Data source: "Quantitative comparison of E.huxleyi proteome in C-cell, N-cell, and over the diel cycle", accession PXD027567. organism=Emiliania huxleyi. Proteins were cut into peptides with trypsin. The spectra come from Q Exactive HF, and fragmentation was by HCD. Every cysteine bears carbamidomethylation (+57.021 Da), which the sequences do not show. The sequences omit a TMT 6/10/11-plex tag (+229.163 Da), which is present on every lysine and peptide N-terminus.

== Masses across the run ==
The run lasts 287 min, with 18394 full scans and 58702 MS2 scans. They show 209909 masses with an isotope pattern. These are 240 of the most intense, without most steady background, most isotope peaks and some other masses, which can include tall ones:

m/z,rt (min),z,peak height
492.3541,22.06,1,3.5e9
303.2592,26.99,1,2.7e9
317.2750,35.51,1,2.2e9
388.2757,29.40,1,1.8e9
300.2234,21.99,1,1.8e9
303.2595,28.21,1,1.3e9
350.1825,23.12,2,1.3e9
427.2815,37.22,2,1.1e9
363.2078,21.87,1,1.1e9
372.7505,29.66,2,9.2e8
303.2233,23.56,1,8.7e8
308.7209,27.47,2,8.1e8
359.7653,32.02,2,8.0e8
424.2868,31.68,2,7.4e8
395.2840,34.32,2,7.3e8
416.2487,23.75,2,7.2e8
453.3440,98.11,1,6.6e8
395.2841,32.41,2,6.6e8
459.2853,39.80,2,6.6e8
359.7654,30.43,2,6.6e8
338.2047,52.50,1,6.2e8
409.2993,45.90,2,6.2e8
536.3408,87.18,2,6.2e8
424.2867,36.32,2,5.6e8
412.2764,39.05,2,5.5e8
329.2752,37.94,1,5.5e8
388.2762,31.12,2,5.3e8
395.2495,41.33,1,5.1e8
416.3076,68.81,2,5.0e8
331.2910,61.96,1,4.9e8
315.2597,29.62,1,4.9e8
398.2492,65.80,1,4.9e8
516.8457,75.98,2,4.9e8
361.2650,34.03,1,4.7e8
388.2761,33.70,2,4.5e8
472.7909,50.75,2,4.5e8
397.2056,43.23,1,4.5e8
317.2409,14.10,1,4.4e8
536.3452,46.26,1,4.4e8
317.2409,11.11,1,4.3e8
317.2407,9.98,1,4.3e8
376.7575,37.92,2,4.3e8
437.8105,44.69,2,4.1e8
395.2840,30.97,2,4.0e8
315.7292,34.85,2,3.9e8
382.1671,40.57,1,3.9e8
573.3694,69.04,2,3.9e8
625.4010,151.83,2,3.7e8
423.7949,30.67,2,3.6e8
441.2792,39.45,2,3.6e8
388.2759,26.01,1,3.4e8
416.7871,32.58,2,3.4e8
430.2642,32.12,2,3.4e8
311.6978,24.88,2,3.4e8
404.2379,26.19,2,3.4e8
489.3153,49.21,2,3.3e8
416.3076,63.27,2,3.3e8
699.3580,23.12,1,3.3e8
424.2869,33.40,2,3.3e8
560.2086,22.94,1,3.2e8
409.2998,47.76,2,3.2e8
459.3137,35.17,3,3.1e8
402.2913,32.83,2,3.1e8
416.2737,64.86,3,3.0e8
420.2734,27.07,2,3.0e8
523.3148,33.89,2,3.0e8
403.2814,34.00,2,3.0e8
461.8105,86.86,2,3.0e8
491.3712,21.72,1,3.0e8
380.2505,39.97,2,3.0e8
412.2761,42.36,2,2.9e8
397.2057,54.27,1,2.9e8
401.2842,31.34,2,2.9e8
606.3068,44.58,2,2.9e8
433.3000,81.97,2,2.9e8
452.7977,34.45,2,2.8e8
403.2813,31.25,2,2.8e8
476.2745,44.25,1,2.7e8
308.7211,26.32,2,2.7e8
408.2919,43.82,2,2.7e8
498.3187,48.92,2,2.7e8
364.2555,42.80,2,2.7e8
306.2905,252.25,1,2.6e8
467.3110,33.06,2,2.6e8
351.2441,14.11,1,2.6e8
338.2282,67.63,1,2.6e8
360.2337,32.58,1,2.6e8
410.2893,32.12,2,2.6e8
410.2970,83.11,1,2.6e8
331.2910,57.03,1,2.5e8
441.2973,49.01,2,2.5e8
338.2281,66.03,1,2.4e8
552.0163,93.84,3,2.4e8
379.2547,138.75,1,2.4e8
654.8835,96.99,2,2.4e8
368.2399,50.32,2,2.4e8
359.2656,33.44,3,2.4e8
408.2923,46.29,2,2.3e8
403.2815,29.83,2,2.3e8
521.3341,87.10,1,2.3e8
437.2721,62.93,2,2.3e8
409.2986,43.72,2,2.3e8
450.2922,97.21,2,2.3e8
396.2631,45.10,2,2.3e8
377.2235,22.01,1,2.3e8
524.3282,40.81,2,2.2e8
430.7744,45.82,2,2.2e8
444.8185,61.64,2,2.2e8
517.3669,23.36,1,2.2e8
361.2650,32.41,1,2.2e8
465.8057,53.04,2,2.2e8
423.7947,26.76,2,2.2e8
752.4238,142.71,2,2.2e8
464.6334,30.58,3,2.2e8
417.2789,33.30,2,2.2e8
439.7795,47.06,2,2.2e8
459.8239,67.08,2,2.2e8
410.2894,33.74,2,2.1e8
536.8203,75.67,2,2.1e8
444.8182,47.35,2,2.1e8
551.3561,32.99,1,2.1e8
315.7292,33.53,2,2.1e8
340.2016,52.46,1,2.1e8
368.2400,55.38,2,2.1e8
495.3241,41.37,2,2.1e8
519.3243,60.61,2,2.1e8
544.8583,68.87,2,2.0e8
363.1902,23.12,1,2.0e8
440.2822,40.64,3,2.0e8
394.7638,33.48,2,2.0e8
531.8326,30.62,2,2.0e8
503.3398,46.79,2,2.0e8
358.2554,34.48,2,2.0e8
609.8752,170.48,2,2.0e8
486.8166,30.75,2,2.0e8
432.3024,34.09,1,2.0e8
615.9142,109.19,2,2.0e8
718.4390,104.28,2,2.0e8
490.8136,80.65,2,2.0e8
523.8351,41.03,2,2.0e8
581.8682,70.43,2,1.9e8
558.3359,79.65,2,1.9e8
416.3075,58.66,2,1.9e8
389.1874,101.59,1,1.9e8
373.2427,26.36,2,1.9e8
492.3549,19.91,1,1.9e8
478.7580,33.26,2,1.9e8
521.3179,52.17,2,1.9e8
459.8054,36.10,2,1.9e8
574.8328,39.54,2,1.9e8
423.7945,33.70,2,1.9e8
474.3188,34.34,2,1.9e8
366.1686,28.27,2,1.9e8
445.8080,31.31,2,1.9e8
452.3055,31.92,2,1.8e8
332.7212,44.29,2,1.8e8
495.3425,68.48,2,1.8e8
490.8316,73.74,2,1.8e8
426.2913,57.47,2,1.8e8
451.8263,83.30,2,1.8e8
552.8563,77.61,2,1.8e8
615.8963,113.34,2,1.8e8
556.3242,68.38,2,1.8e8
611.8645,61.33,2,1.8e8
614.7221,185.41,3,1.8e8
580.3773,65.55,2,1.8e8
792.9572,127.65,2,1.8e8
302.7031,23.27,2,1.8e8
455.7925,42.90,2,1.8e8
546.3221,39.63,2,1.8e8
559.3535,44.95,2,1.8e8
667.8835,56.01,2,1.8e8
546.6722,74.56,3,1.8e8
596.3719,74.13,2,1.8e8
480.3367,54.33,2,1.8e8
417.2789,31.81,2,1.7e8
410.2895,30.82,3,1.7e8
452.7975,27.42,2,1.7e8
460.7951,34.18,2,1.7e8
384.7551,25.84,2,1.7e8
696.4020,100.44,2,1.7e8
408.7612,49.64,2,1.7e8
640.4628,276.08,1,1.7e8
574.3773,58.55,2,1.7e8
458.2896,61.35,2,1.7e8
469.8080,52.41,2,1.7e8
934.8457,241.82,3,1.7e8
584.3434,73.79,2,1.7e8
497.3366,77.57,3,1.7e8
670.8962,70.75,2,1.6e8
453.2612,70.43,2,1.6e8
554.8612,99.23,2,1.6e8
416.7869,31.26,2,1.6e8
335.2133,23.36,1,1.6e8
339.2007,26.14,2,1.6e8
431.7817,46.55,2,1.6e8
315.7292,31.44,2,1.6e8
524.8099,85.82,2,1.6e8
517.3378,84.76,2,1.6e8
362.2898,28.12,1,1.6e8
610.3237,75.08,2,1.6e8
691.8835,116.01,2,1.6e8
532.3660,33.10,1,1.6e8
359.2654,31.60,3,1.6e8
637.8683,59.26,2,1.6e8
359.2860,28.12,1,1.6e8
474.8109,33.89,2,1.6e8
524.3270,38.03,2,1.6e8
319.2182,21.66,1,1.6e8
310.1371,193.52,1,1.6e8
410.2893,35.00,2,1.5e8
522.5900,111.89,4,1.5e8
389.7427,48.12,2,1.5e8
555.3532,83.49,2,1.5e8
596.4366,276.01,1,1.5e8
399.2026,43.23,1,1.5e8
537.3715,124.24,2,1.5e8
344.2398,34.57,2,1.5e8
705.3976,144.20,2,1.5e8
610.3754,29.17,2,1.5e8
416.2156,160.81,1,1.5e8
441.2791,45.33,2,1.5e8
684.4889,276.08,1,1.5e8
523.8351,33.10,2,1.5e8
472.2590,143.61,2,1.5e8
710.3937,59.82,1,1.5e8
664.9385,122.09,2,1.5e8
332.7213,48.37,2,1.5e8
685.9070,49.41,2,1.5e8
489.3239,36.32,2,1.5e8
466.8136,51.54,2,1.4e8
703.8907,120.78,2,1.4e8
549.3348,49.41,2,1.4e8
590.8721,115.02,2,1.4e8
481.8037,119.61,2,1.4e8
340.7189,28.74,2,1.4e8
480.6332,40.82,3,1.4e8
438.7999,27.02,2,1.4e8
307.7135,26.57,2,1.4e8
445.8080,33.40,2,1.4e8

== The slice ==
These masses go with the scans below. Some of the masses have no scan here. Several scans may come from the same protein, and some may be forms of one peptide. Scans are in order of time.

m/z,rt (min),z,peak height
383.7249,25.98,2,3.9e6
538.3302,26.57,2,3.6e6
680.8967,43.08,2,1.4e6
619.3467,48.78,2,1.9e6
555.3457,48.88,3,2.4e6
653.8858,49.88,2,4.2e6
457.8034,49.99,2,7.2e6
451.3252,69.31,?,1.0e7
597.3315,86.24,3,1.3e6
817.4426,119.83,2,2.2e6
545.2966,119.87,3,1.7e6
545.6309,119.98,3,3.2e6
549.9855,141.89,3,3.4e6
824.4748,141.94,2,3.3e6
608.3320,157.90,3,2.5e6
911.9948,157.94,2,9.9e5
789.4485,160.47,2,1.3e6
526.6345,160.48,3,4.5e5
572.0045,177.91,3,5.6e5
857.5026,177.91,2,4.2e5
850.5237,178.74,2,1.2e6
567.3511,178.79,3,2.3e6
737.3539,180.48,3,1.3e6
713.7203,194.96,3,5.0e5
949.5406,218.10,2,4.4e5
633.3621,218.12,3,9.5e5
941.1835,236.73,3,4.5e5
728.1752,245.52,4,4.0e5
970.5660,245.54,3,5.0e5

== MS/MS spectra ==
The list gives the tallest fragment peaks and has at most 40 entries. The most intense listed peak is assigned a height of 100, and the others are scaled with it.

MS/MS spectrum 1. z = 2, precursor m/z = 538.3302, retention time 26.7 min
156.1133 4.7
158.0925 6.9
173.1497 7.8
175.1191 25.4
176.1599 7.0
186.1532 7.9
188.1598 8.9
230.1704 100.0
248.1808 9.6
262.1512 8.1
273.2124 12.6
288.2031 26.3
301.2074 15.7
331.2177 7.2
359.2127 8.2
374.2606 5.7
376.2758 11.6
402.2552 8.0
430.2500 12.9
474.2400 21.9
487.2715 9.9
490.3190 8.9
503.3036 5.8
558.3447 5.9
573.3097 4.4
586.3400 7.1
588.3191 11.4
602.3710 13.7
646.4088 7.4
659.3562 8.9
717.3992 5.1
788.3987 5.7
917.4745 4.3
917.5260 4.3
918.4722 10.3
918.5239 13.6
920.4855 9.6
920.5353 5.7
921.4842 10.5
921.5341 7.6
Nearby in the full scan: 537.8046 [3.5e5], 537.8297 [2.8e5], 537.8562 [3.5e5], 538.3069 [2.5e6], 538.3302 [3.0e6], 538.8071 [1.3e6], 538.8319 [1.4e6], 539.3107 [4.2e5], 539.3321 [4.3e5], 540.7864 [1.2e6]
Possible peptides: unidentified

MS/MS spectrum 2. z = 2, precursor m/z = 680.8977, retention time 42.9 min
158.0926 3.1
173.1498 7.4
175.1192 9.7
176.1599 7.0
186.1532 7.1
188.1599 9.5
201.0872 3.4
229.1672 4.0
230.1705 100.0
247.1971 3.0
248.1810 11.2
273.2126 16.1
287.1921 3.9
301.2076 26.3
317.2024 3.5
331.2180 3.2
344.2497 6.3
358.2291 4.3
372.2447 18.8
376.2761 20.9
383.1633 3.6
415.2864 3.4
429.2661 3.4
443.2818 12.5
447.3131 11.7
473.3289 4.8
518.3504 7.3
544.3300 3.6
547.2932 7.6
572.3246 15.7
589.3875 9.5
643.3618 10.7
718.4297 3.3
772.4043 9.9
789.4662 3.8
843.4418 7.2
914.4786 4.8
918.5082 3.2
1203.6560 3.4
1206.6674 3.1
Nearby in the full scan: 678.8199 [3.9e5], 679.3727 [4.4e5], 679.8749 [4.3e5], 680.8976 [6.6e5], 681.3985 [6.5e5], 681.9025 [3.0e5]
Possible peptides:
1. AAAEAEAAAK (0.99)
Assignments: int(AE) (201.0872) | cleaved tag (230.1705) | a(1) (273.2126) | b(1) (301.2076) | a(2) (344.2497) | b(2) (372.2447) | y(1) (376.2761) | a(3) (415.2864) | b(3) (443.2818) | y(2) (447.3131) | y(3) (518.3504) | a(4) (544.3300) | b(4) (572.3246) | y(4) (589.3875) | b(5) (643.3618) | y(5) (718.4297) | b(6) (772.4043) | y(6) (789.4662) | b(7) (843.4418) | b(8) (914.4786) | y(7) (918.5082)

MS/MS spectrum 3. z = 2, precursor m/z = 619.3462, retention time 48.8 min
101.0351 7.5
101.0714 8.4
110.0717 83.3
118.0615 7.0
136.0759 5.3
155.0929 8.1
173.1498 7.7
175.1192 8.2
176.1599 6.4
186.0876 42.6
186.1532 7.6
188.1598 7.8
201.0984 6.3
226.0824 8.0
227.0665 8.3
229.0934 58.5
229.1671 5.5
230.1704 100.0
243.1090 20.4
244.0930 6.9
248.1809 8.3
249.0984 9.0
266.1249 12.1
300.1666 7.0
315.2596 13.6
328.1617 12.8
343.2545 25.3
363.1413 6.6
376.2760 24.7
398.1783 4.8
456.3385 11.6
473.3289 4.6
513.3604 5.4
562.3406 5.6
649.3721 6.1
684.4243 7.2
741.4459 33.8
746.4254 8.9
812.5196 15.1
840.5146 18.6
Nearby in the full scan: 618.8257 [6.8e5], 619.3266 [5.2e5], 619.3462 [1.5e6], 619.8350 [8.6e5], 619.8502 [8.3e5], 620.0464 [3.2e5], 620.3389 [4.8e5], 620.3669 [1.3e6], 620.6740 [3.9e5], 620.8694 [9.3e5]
Possible peptides:
1. LLGGGGGVHQN (0.99)
Assignments: immonium Q (101.0714) | immonium H (110.0717) | int(GGGG) (229.0934) | cleaved tag (230.1704) | y(2)-H2O (243.1090) | y(2)-NH3 (244.0930) | a(1) (315.2596) | b(1) (343.2545) | y(3) (398.1783) | b(2) (456.3385) | b(3) (513.3604) | b(6) (684.4243) | b(7) (741.4459) | a(8) (812.5196) | b(8) (840.5146)

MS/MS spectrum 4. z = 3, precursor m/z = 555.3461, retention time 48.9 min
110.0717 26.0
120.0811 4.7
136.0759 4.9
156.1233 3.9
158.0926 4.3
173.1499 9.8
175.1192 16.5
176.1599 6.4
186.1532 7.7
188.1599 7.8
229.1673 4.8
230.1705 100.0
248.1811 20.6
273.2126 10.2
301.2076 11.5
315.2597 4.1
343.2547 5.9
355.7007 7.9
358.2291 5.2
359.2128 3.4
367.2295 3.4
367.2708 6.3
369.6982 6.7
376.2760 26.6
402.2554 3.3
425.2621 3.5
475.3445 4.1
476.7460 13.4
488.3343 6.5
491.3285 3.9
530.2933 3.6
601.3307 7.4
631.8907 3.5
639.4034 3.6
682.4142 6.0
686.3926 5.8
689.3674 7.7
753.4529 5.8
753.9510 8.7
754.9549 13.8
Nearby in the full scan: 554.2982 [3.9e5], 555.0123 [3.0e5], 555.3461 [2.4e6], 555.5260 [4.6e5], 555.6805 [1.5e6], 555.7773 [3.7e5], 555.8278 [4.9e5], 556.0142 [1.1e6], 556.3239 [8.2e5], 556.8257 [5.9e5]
Possible peptides:
1. ATGTELEKK (0.99)
Assignments: cleaved tag (230.1705) | a(1) (273.2126) | b(1) (301.2076) | y(2)²⁺ (367.2708) | y(1) (376.2760) | b(2) (402.2554) | y(4)²⁺ (488.3343) | y(7)²⁺ (631.8907) | y(8)²⁺ (682.4142) | b(5) (689.3674)

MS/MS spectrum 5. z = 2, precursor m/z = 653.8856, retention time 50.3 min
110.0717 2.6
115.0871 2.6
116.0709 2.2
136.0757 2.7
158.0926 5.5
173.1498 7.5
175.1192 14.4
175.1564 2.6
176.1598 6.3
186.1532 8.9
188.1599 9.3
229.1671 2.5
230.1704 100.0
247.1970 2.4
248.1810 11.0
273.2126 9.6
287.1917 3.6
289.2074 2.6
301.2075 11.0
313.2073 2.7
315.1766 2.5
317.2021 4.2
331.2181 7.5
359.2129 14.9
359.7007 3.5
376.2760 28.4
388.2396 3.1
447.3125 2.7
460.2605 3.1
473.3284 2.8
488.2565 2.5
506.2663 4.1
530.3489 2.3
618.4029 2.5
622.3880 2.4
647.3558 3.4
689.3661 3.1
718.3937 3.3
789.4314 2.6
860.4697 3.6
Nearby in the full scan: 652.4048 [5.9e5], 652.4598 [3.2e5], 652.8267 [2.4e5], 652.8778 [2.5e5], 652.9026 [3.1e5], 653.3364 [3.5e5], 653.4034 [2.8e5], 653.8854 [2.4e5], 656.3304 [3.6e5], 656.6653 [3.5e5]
Possible peptides:
1. TGTEEIAK (0.40)
2. ATGTELEK (0.20)
Assignments (top candidate): cleaved tag (230.1704) | b(1) (331.2181) | y(1) (376.2760) | b(2) (388.2396) | y(2) (447.3125)

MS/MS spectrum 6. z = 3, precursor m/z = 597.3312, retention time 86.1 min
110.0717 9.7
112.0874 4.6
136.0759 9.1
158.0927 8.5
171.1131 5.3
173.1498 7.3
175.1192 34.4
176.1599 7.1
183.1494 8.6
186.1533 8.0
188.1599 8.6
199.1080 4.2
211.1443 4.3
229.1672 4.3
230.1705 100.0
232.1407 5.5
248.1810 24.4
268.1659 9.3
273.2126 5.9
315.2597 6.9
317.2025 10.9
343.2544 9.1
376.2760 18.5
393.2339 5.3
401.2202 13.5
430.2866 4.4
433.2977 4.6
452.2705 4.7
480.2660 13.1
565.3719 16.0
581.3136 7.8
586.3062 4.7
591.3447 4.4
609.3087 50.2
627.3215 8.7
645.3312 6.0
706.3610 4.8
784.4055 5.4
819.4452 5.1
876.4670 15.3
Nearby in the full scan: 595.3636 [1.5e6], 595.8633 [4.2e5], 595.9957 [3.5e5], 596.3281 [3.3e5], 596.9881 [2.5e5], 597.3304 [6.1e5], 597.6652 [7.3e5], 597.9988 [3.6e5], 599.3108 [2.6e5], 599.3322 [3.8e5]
Possible peptides:
1. SYEPLGLPTTGNRR (0.99)
Assignments: immonium R-NH3 (112.0874) | immonium Y (136.0759) | y(1)-NH3 (158.0927) | y(1) (175.1192) | cleaved tag (230.1705) | int(PLG) (268.1659) | b(1) (317.2025) | y(7)²⁺ (401.2202) | a(2) (452.2705) | b(2) (480.2660) | a(3) (581.3136) | y(5)-NH3 (586.3062) | y(11)²⁺ (591.3447) | b(3) (609.3087) | int(PTTGNR) (627.3215) | b(4) (706.3610) | y(7)-NH3 (784.4055) | b(5) (819.4452) | b(6) (876.4670)

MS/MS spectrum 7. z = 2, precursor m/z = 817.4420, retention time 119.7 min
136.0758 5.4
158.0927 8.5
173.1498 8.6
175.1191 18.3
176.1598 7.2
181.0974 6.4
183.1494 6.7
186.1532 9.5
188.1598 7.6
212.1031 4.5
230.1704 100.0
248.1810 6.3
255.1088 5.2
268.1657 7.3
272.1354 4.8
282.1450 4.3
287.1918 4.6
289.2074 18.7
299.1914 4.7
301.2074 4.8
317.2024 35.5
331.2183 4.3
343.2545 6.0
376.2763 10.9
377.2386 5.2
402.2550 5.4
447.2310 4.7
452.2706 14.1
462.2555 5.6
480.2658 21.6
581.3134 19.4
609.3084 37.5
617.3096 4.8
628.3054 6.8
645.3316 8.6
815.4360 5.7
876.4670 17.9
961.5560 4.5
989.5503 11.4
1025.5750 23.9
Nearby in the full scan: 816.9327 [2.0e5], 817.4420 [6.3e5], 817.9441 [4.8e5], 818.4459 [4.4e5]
Against scan 6, this peptide measures about 156.10 Da lighter. Shared peaks include scan 6's b(1), b(2), b(3), b(6) and y(1).
Possible peptides:
1. SYEPLGLPTTGNR (0.99)
Assignments: immonium Y (136.0758) | y(1)-NH3 (158.0927) | y(1) (175.1191) | cleaved tag (230.1704) | int(PLG) (268.1657) | y(2)-NH3 (272.1354) | a(1) (289.2074) | b(1) (317.2024) | y(4) (447.2310) | a(2) (452.2706) | b(2)-H2O (462.2555) | b(2) (480.2658) | a(3) (581.3134) | b(3) (609.3084) | y(6)-NH3 (628.3054) | y(6) (645.3316) | y(8) (815.4360) | b(6) (876.4670) | a(7) (961.5560) | b(7) (989.5503) | y(10) (1025.5750)

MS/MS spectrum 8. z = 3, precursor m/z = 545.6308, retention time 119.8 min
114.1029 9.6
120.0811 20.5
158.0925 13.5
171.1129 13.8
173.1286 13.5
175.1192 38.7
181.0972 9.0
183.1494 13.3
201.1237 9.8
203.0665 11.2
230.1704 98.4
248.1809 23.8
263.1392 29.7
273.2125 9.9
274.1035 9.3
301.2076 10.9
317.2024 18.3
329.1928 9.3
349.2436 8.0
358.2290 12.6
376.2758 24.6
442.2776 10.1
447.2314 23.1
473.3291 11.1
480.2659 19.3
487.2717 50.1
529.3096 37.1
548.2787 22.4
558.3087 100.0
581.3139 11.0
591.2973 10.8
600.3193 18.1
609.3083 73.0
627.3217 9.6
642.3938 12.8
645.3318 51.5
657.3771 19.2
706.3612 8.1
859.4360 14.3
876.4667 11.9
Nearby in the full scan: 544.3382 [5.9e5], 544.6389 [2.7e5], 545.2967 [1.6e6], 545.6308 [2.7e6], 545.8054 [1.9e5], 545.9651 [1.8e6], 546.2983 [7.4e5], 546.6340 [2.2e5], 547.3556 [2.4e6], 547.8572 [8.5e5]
Possible peptides:
1. SYEPLGLPTTGNR isolated at M+1 (0.99)
Assignments: y(1)-NH3 (158.0925) | y(1) (175.1192) | cleaved tag (230.1704) | b(1) (317.2024) | y(4) (447.2314) | b(2) (480.2659) | y(5) (548.2787) | a(3) (581.3139) | b(3)-H2O (591.2973) | b(3) (609.3083) | y(6)-H2O (627.3217) | y(6) (645.3318) | b(4) (706.3612) | b(6) (876.4667)

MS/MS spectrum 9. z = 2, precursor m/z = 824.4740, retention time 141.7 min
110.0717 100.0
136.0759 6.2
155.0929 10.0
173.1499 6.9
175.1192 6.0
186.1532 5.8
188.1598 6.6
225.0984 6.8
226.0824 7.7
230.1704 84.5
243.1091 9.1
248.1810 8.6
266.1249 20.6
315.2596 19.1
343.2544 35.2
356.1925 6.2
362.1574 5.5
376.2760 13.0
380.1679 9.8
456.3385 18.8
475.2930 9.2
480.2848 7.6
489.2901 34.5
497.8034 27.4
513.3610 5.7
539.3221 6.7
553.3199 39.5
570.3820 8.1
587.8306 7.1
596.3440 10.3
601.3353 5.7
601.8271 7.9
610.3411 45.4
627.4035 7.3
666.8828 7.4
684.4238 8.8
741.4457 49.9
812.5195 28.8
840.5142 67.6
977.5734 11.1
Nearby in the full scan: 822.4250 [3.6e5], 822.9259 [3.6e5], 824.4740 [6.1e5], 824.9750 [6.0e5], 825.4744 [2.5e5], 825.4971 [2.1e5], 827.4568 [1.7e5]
Against scan 3, the neutral mass is about 410.26 Da heavier. Recurring here: that scan's b(1), b(2), b(3), b(6), b(7) and b(8).
Possible peptides:
1. LLGGGGGVHQNLVTP (0.99)
Assignments: immonium H (110.0717) | cleaved tag (230.1704) | int(QN) (243.1091) | int(HQ) (266.1249) | a(1) (315.2596) | b(1) (343.2544) | int(QNL) (356.1925) | int(HQN) (380.1679) | b(2) (456.3385) | b(9)-H2O²⁺ (480.2848) | b(9)²⁺ (489.2901) | b(3) (513.3610) | b(10)²⁺ (553.3199) | b(4) (570.3820) | b(11)-H2O²⁺ (601.3353) | b(11)-NH3²⁺ (601.8271) | b(11)²⁺ (610.3411) | b(5) (627.4035) | b(12)²⁺ (666.8828) | b(6) (684.4238) | b(7) (741.4457) | a(8) (812.5195) | b(8) (840.5142) | b(9) (977.5734)

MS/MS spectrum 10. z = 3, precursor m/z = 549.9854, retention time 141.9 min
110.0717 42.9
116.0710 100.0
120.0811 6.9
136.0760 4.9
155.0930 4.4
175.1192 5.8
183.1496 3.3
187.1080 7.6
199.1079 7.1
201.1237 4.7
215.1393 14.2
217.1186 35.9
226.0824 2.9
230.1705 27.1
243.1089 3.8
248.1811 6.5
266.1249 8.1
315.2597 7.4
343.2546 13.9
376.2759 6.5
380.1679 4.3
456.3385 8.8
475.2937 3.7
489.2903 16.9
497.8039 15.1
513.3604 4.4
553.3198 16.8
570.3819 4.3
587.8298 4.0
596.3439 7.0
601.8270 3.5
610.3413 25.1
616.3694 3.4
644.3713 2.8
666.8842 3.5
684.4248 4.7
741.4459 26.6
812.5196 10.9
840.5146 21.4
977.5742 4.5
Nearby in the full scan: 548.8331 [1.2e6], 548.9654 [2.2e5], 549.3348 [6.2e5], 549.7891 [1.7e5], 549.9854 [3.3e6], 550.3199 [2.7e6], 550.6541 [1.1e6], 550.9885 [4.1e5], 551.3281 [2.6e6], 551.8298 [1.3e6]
Same neutral mass as scan 9, in a different charge state and at about the same time. Recurring here: scan 9's b(6), b(7), b(8), b(9), b(9)²⁺, b(10)²⁺, b(11)²⁺ and b(12)²⁺.
Possible peptides:
1. LLGGGGGVHQNLVTP (0.99)
Assignments: immonium H (110.0717) | y(1) (116.0710) | y(2)-H2O (199.1079) | int(VT) (201.1237) | y(2) (217.1186) | cleaved tag (230.1705) | int(QN) (243.1089) | int(HQ) (266.1249) | a(1) (315.2597) | b(1) (343.2546) | int(HQN) (380.1679) | b(2) (456.3385) | b(9)²⁺ (489.2903) | b(3) (513.3604) | b(10)²⁺ (553.3198) | b(4) (570.3819) | b(11)-NH3²⁺ (601.8270) | b(11)²⁺ (610.3413) | b(12)²⁺ (666.8842) | b(6) (684.4248) | b(7) (741.4459) | a(8) (812.5196) | b(8) (840.5146) | b(9) (977.5742)

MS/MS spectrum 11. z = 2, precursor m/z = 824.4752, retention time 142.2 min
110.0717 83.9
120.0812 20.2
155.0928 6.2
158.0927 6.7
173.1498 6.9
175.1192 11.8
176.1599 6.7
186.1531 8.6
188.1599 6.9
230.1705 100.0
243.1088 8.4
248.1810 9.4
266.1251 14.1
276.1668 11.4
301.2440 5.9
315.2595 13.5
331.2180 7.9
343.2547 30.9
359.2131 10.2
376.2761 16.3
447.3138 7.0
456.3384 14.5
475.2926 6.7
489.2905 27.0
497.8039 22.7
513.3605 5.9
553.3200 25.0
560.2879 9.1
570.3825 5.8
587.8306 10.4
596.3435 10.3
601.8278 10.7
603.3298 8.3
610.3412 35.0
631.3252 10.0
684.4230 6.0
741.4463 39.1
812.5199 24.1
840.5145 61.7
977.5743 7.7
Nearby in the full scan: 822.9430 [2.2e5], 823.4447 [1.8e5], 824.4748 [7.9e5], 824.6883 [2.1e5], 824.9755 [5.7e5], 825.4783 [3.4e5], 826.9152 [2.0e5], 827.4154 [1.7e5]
The same neutral mass as scan 10, in a different charge state and at about the same time. The peaks in common include that scan's b(4), b(6), b(7), b(8), b(9), b(9)²⁺, b(10)²⁺ and b(11)²⁺.
Possible peptides:
1. LLGGGGGVHQNLVTP (0.99)
Assignments: immonium H (110.0717) | cleaved tag (230.1705) | int(QN) (243.1088) | int(HQ) (266.1251) | a(1) (315.2595) | b(1) (343.2547) | b(2) (456.3384) | b(9)²⁺ (489.2905) | b(3) (513.3605) | b(10)²⁺ (553.3200) | b(4) (570.3825) | b(11)-NH3²⁺ (601.8278) | b(11)²⁺ (610.3412) | b(6) (684.4230) | b(7) (741.4463) | a(8) (812.5199) | b(8) (840.5145) | b(9) (977.5743)

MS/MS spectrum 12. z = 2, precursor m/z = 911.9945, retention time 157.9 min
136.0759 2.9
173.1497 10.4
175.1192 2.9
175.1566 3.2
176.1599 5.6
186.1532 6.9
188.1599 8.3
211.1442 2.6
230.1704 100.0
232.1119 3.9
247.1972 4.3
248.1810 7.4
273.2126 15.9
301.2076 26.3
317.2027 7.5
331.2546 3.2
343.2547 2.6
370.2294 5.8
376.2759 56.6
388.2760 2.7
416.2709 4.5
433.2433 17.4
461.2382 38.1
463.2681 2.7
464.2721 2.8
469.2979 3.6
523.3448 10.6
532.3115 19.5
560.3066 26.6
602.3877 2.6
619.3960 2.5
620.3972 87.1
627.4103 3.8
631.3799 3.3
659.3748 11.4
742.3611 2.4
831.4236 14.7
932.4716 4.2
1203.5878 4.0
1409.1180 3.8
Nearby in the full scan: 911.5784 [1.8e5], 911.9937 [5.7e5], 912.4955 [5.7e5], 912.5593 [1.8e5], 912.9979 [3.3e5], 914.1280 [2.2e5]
Possible peptides:
1. ACVVGDTVGDPFK (0.99)
Assignments: cleaved tag (230.1704) | a(1) (273.2126) | b(1) (301.2076) | y(1) (376.2759) | a(2) (433.2433) | b(2) (461.2382) | y(2) (523.3448) | a(3) (532.3115) | b(3) (560.3066) | y(3)-H2O (602.3877) | y(3) (620.3972) | a(4) (631.3799) | b(4) (659.3748) | b(6) (831.4236) | b(7) (932.4716) | b(10) (1203.5878)

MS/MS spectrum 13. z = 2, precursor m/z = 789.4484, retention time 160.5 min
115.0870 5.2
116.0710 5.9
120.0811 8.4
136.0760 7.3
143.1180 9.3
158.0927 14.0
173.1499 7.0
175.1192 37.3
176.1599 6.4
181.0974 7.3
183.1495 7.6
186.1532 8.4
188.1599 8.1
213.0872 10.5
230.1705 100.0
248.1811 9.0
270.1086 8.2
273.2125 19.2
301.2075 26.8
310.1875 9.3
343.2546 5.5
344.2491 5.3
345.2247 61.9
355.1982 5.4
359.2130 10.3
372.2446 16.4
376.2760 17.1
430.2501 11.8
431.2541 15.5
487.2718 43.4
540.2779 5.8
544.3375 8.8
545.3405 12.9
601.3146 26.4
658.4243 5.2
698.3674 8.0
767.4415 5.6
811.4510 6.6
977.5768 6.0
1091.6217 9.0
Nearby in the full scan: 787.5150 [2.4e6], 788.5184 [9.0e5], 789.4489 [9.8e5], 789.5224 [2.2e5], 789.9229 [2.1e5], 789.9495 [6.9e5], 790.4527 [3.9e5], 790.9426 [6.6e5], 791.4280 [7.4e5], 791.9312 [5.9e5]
Possible peptides:
1. AADNPLPLPDGLR (0.99)
Assignments: y(1)-NH3 (158.0927) | y(1) (175.1192) | int(PD) (213.0872) | cleaved tag (230.1705) | int(PDG) (270.1086) | a(1) (273.2125) | b(1) (301.2075) | a(2) (344.2491) | y(3) (345.2247) | b(2) (372.2446) | b(3) (487.2718) | y(5)-NH3 (540.2779) | b(4) (601.3146) | b(5) (698.3674) | y(7) (767.4415) | b(6) (811.4510) | y(9) (977.5768) | y(10) (1091.6217)

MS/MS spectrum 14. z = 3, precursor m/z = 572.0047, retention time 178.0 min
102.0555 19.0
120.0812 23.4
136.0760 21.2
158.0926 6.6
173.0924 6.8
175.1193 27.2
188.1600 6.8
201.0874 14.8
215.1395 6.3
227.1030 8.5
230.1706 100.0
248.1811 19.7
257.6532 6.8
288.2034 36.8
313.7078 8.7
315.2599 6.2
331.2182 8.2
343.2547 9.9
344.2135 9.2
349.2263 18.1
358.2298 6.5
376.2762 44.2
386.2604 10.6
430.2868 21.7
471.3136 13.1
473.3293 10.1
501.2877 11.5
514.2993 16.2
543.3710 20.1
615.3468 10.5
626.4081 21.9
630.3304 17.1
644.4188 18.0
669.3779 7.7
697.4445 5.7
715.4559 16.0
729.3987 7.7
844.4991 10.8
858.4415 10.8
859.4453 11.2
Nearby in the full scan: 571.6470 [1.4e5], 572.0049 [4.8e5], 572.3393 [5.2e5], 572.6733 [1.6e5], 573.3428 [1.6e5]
Possible peptides:
1. TVLTAEAALTPELR (0.99)
Assignments: immonium E (102.0555) | y(1)-NH3 (158.0926) | y(1) (175.1193) | cleaved tag (230.1706) | y(4)²⁺ (257.6532) | y(2) (288.2034) | b(1) (331.2182) | b(2) (430.2868) | y(4) (514.2993) | b(3) (543.3710) | y(5) (615.3468) | b(4)-H2O (626.4081) | b(4) (644.4188) | b(5)-H2O (697.4445) | b(5) (715.4559) | b(6) (844.4991)

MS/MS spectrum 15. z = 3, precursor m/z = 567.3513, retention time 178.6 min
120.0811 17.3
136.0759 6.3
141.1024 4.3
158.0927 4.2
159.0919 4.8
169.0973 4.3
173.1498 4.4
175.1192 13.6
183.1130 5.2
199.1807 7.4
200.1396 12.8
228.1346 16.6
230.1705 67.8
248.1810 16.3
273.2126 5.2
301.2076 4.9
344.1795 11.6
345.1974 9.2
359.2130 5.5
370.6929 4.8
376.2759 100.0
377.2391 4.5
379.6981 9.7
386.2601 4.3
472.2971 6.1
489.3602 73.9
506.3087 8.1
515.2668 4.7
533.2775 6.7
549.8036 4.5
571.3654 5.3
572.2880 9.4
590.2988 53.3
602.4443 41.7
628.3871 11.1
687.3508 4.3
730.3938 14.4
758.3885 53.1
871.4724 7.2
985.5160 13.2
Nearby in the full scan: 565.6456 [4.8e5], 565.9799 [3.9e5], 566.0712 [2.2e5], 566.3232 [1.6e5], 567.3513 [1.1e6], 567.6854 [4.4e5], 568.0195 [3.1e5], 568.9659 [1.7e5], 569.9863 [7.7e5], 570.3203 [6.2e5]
Possible peptides:
1. DTSGPALNILIK (0.99)
Assignments: int(PA-CO) (141.1024) | int(PA) (169.0973) | int(LN-CO) (200.1396) | int(LN) (228.1346) | cleaved tag (230.1705) | b(1) (345.1974) | y(1) (376.2759) | y(2) (489.3602) | b(3)-H2O (515.2668) | b(3) (533.2775) | b(4)-H2O (572.2880) | b(4) (590.2988) | y(3) (602.4443) | b(5) (687.3508) | a(6) (730.3938) | b(6) (758.3885) | b(7) (871.4724) | b(8) (985.5160)

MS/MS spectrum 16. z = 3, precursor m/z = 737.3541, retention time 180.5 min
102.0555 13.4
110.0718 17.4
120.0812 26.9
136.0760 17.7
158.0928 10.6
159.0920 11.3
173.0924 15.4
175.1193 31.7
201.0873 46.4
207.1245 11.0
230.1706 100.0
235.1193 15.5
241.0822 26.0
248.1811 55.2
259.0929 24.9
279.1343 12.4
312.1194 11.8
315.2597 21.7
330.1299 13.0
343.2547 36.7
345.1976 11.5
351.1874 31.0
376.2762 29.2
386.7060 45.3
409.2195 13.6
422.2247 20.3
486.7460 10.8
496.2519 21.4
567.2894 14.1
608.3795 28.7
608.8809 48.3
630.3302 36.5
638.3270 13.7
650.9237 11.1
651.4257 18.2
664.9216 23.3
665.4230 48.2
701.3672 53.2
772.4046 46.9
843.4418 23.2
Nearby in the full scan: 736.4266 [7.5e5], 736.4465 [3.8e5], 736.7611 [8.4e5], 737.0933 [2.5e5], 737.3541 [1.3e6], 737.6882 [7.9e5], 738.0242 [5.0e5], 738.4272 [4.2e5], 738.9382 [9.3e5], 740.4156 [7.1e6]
Possible peptides:
1. AEAEAAAEEAAAEEAASSFR (0.90)
Assignments: immonium E (102.0555) | immonium F (120.0812) | y(1)-NH3 (158.0928) | y(1) (175.1193) | cleaved tag (230.1706) | int(EAE-H2O) (312.1194) | int(EAE) (330.1299) | y(3) (409.2195) | y(4) (496.2519) | y(5) (567.2894) | b(4) (630.3302) | y(6) (638.3270) | b(5) (701.3672) | b(6) (772.4046) | b(7) (843.4418)

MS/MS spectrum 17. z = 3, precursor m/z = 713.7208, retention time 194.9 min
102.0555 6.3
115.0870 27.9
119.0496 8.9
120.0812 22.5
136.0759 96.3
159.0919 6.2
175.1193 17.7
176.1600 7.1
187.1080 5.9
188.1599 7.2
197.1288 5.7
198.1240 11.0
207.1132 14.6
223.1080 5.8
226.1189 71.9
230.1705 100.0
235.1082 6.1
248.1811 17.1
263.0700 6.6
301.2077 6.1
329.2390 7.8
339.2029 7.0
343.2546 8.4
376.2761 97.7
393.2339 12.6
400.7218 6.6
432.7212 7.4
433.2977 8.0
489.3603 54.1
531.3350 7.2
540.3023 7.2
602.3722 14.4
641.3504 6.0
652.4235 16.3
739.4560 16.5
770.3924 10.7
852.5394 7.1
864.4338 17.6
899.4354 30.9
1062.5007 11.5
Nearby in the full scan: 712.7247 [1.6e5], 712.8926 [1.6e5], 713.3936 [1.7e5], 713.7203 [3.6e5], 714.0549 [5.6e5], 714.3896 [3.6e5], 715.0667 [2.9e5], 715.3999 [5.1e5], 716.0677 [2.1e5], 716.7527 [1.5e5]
Possible peptides:
1. YFTEEYPQLSYIK (0.99)
Assignments: immonium E (102.0555) | immonium F (120.0812) | immonium Y (136.0759) | int(PQ-CO) (198.1240) | int(PQ) (226.1189) | cleaved tag (230.1705) | int(PQL) (339.2029) | y(1) (376.2761) | b(1) (393.2339) | y(2) (489.3603) | b(2) (540.3023) | b(3) (641.3504) | y(3) (652.4235) | y(4) (739.4560) | b(4) (770.3924) | y(5) (852.5394) | b(5) (899.4354) | b(6) (1062.5007)

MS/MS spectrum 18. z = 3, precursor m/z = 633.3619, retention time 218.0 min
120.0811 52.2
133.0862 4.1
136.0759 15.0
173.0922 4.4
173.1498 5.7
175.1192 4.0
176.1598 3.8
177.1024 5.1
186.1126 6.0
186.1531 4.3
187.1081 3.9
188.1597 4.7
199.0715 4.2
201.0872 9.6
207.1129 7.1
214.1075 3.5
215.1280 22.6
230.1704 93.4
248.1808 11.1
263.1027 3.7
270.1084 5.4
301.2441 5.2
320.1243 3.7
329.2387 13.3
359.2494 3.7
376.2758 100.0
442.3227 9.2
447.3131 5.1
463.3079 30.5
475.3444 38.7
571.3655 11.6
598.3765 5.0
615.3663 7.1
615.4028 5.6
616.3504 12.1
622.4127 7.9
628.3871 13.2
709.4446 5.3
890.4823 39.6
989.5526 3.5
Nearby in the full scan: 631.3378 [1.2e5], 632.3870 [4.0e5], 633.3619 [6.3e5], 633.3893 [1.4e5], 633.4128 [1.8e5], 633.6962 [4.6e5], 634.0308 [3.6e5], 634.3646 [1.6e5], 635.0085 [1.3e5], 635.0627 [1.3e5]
Possible peptides:
1. VIEGFDVAESFVK (0.99)
Assignments: immonium F (120.0811) | int(AE-CO) (173.0922) | int(AE) (201.0872) | cleaved tag (230.1704) | int(FD) (263.1027) | a(1) (301.2441) | int(GFD) (320.1243) | b(1) (329.2387) | y(1)-NH3 (359.2494) | y(1) (376.2758) | b(2) (442.3227) | y(2) (475.3444) | b(3) (571.3655) | y(3) (622.4127) | b(4) (628.3871) | y(4) (709.4446) | b(6) (890.4823) | b(7) (989.5526)

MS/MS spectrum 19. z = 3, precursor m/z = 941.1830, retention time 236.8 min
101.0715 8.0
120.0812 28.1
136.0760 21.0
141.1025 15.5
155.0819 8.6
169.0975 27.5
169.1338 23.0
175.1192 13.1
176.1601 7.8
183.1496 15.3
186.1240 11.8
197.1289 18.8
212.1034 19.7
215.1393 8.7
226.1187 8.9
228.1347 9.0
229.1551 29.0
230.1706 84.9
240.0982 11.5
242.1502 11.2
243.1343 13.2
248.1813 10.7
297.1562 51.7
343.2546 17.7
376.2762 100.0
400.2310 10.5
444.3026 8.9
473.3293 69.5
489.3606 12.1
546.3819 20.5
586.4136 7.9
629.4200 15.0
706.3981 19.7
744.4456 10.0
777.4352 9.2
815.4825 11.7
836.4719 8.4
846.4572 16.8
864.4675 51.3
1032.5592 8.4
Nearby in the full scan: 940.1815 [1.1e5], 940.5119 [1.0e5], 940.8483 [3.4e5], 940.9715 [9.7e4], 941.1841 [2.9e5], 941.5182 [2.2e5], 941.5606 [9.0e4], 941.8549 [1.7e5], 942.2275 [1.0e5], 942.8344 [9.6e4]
Possible peptides:
1. ITFDASPAQLEQVAAGLADM(ox)GLK isolated at M+1 (0.90)
Assignments: immonium Q (101.0715) | immonium F (120.0812) | cleaved tag (230.1706) | int(VAA) (242.1502) | int(PAQ) (297.1562) | b(1) (343.2546) | y(1) (376.2762) | b(2) (444.3026) | y(2) (489.3606) | y(3) (546.3819) | y(4)-CH4SO (629.4200) | b(4) (706.3981) | y(5)-CH4SO (744.4456) | b(5) (777.4352) | y(6)-CH4SO (815.4825) | a(6) (836.4719) | b(6)-H2O (846.4572) | b(6) (864.4675) | b(8) (1032.5592)

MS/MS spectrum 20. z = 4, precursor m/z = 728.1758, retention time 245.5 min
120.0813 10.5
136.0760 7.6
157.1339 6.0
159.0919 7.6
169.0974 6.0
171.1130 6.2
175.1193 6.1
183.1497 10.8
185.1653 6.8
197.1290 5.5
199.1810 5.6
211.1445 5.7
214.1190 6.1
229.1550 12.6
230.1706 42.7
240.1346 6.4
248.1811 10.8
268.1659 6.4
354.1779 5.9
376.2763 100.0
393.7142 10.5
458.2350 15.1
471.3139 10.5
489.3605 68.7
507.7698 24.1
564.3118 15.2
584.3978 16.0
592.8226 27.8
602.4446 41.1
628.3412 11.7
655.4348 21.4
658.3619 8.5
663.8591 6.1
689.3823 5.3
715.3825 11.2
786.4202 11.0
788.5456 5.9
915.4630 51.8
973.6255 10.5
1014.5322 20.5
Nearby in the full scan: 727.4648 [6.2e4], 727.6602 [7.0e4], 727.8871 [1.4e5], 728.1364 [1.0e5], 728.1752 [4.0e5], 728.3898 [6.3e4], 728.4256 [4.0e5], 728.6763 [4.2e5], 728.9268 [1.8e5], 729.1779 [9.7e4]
Possible peptides:
1. AELDGAEVLGAAALAAANVGGASVLLK (0.90)
Assignments: int(LG) (171.1130) | int(NV) (214.1190) | cleaved tag (230.1706) | y(1) (376.2763) | y(2) (489.3605) | y(3) (602.4446) | b(4) (658.3619) | b(5) (715.3825) | b(6) (786.4202) | y(5) (788.5456) | b(7) (915.4630) | y(8) (973.6255) | b(8) (1014.5322)

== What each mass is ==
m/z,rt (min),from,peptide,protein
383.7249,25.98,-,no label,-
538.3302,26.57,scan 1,no label,-
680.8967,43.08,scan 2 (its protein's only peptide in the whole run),AAAEAEAAAK,Uncharacterized protein (A0A7S3RZ69) (rests on one peptide)
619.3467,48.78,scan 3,LLGGGGGVHQN,H(+)-exporting diphosphatase (R1DXH8)
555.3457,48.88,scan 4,ATGTELEKK,EpsinR (R1FVE8)
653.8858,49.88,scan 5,TGTEEIAK (only a guess),-
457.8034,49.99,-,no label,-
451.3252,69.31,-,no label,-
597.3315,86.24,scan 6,SYEPLGLPTTGNRR,H(+)-exporting diphosphatase (R1DXH8)
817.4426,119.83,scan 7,SYEPLGLPTTGNR,H(+)-exporting diphosphatase (R1DXH8)
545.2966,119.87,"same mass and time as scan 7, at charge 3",SYEPLGLPTTGNR,H(+)-exporting diphosphatase (R1DXH8)
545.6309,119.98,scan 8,SYEPLGLPTTGNR isolated at M+1,H(+)-exporting diphosphatase (R1DXH8)
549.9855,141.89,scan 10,LLGGGGGVHQNLVTP,H(+)-exporting diphosphatase (R1DXH8)
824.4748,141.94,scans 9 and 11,LLGGGGGVHQNLVTP,H(+)-exporting diphosphatase (R1DXH8)
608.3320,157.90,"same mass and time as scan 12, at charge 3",ACVVGDTVGDPFK,H(+)-exporting diphosphatase (R1DXH8)
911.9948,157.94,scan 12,ACVVGDTVGDPFK,H(+)-exporting diphosphatase (R1DXH8)
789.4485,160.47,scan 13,AADNPLPLPDGLR,L-ornithine N(5)-oxygenase (A0A7S3W6H8)
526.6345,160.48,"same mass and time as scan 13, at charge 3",AADNPLPLPDGLR,L-ornithine N(5)-oxygenase (A0A7S3W6H8)
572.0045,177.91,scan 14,TVLTAEAALTPELR,VWFA domain-containing protein (A0A7S3TEL1)
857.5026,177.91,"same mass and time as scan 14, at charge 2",TVLTAEAALTPELR,VWFA domain-containing protein (A0A7S3TEL1)
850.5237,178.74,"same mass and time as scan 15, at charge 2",DTSGPALNILIK,H(+)-exporting diphosphatase (R1DXH8)
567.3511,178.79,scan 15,DTSGPALNILIK,H(+)-exporting diphosphatase (R1DXH8)
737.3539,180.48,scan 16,AEAEAAAEEAAAEEAASSFR,VWFA domain-containing protein (A0A7S3TEL1)
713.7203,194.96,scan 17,YFTEEYPQLSYIK,Peptidyl-prolyl cis-trans isomerase (R1DHC7)
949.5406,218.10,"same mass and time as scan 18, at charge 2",VIEGFDVAESFVK,Peptidyl-prolyl cis-trans isomerase (R1DHC7)
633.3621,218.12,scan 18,VIEGFDVAESFVK,Peptidyl-prolyl cis-trans isomerase (R1DHC7)
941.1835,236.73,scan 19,ITFDASPAQLEQVAAGLADM(ox)GLK isolated at M+1,VWFA domain-containing protein (A0A7S3TEL1)
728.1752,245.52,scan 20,AELDGAEVLGAAALAAANVGGASVLLK,L-ornithine N(5)-oxygenase (A0A7S3W6H8)
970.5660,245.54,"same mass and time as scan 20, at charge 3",AELDGAEVLGAAALAAANVGGASVLLK,L-ornithine N(5)-oxygenase (A0A7S3W6H8)

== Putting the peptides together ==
- Scans 3, 6, 7, 8, 9, 10, 11, 12 and 15: 6 peptides of H(+)-exporting diphosphatase (EMIHUDRAFT_439740, R1DXH8). These scans cover residues 771-795, 867-880 and 890-904 of its 904 residues.
- Scans 13 and 20: 2 peptides of L-ornithine N(5)-oxygenase (EHUX00137_LOCUS11040, A0A7S3W6H8). These scans cover residues 75-101 and 412-424 of its 588 residues.
- Scans 14, 16 and 19: 3 peptides of VWFA domain-containing protein (EHUX00137_LOCUS36325, A0A7S3TEL1). These scans cover residues 496-518, 657-670 and 1087-1106 of its 1309 residues.
- Scans 17 and 18: 2 peptides of Peptidyl-prolyl cis-trans isomerase (EMIHUDRAFT_215851, R1DHC7). These scans cover residues 132-144 and 161-173 of its 179 residues.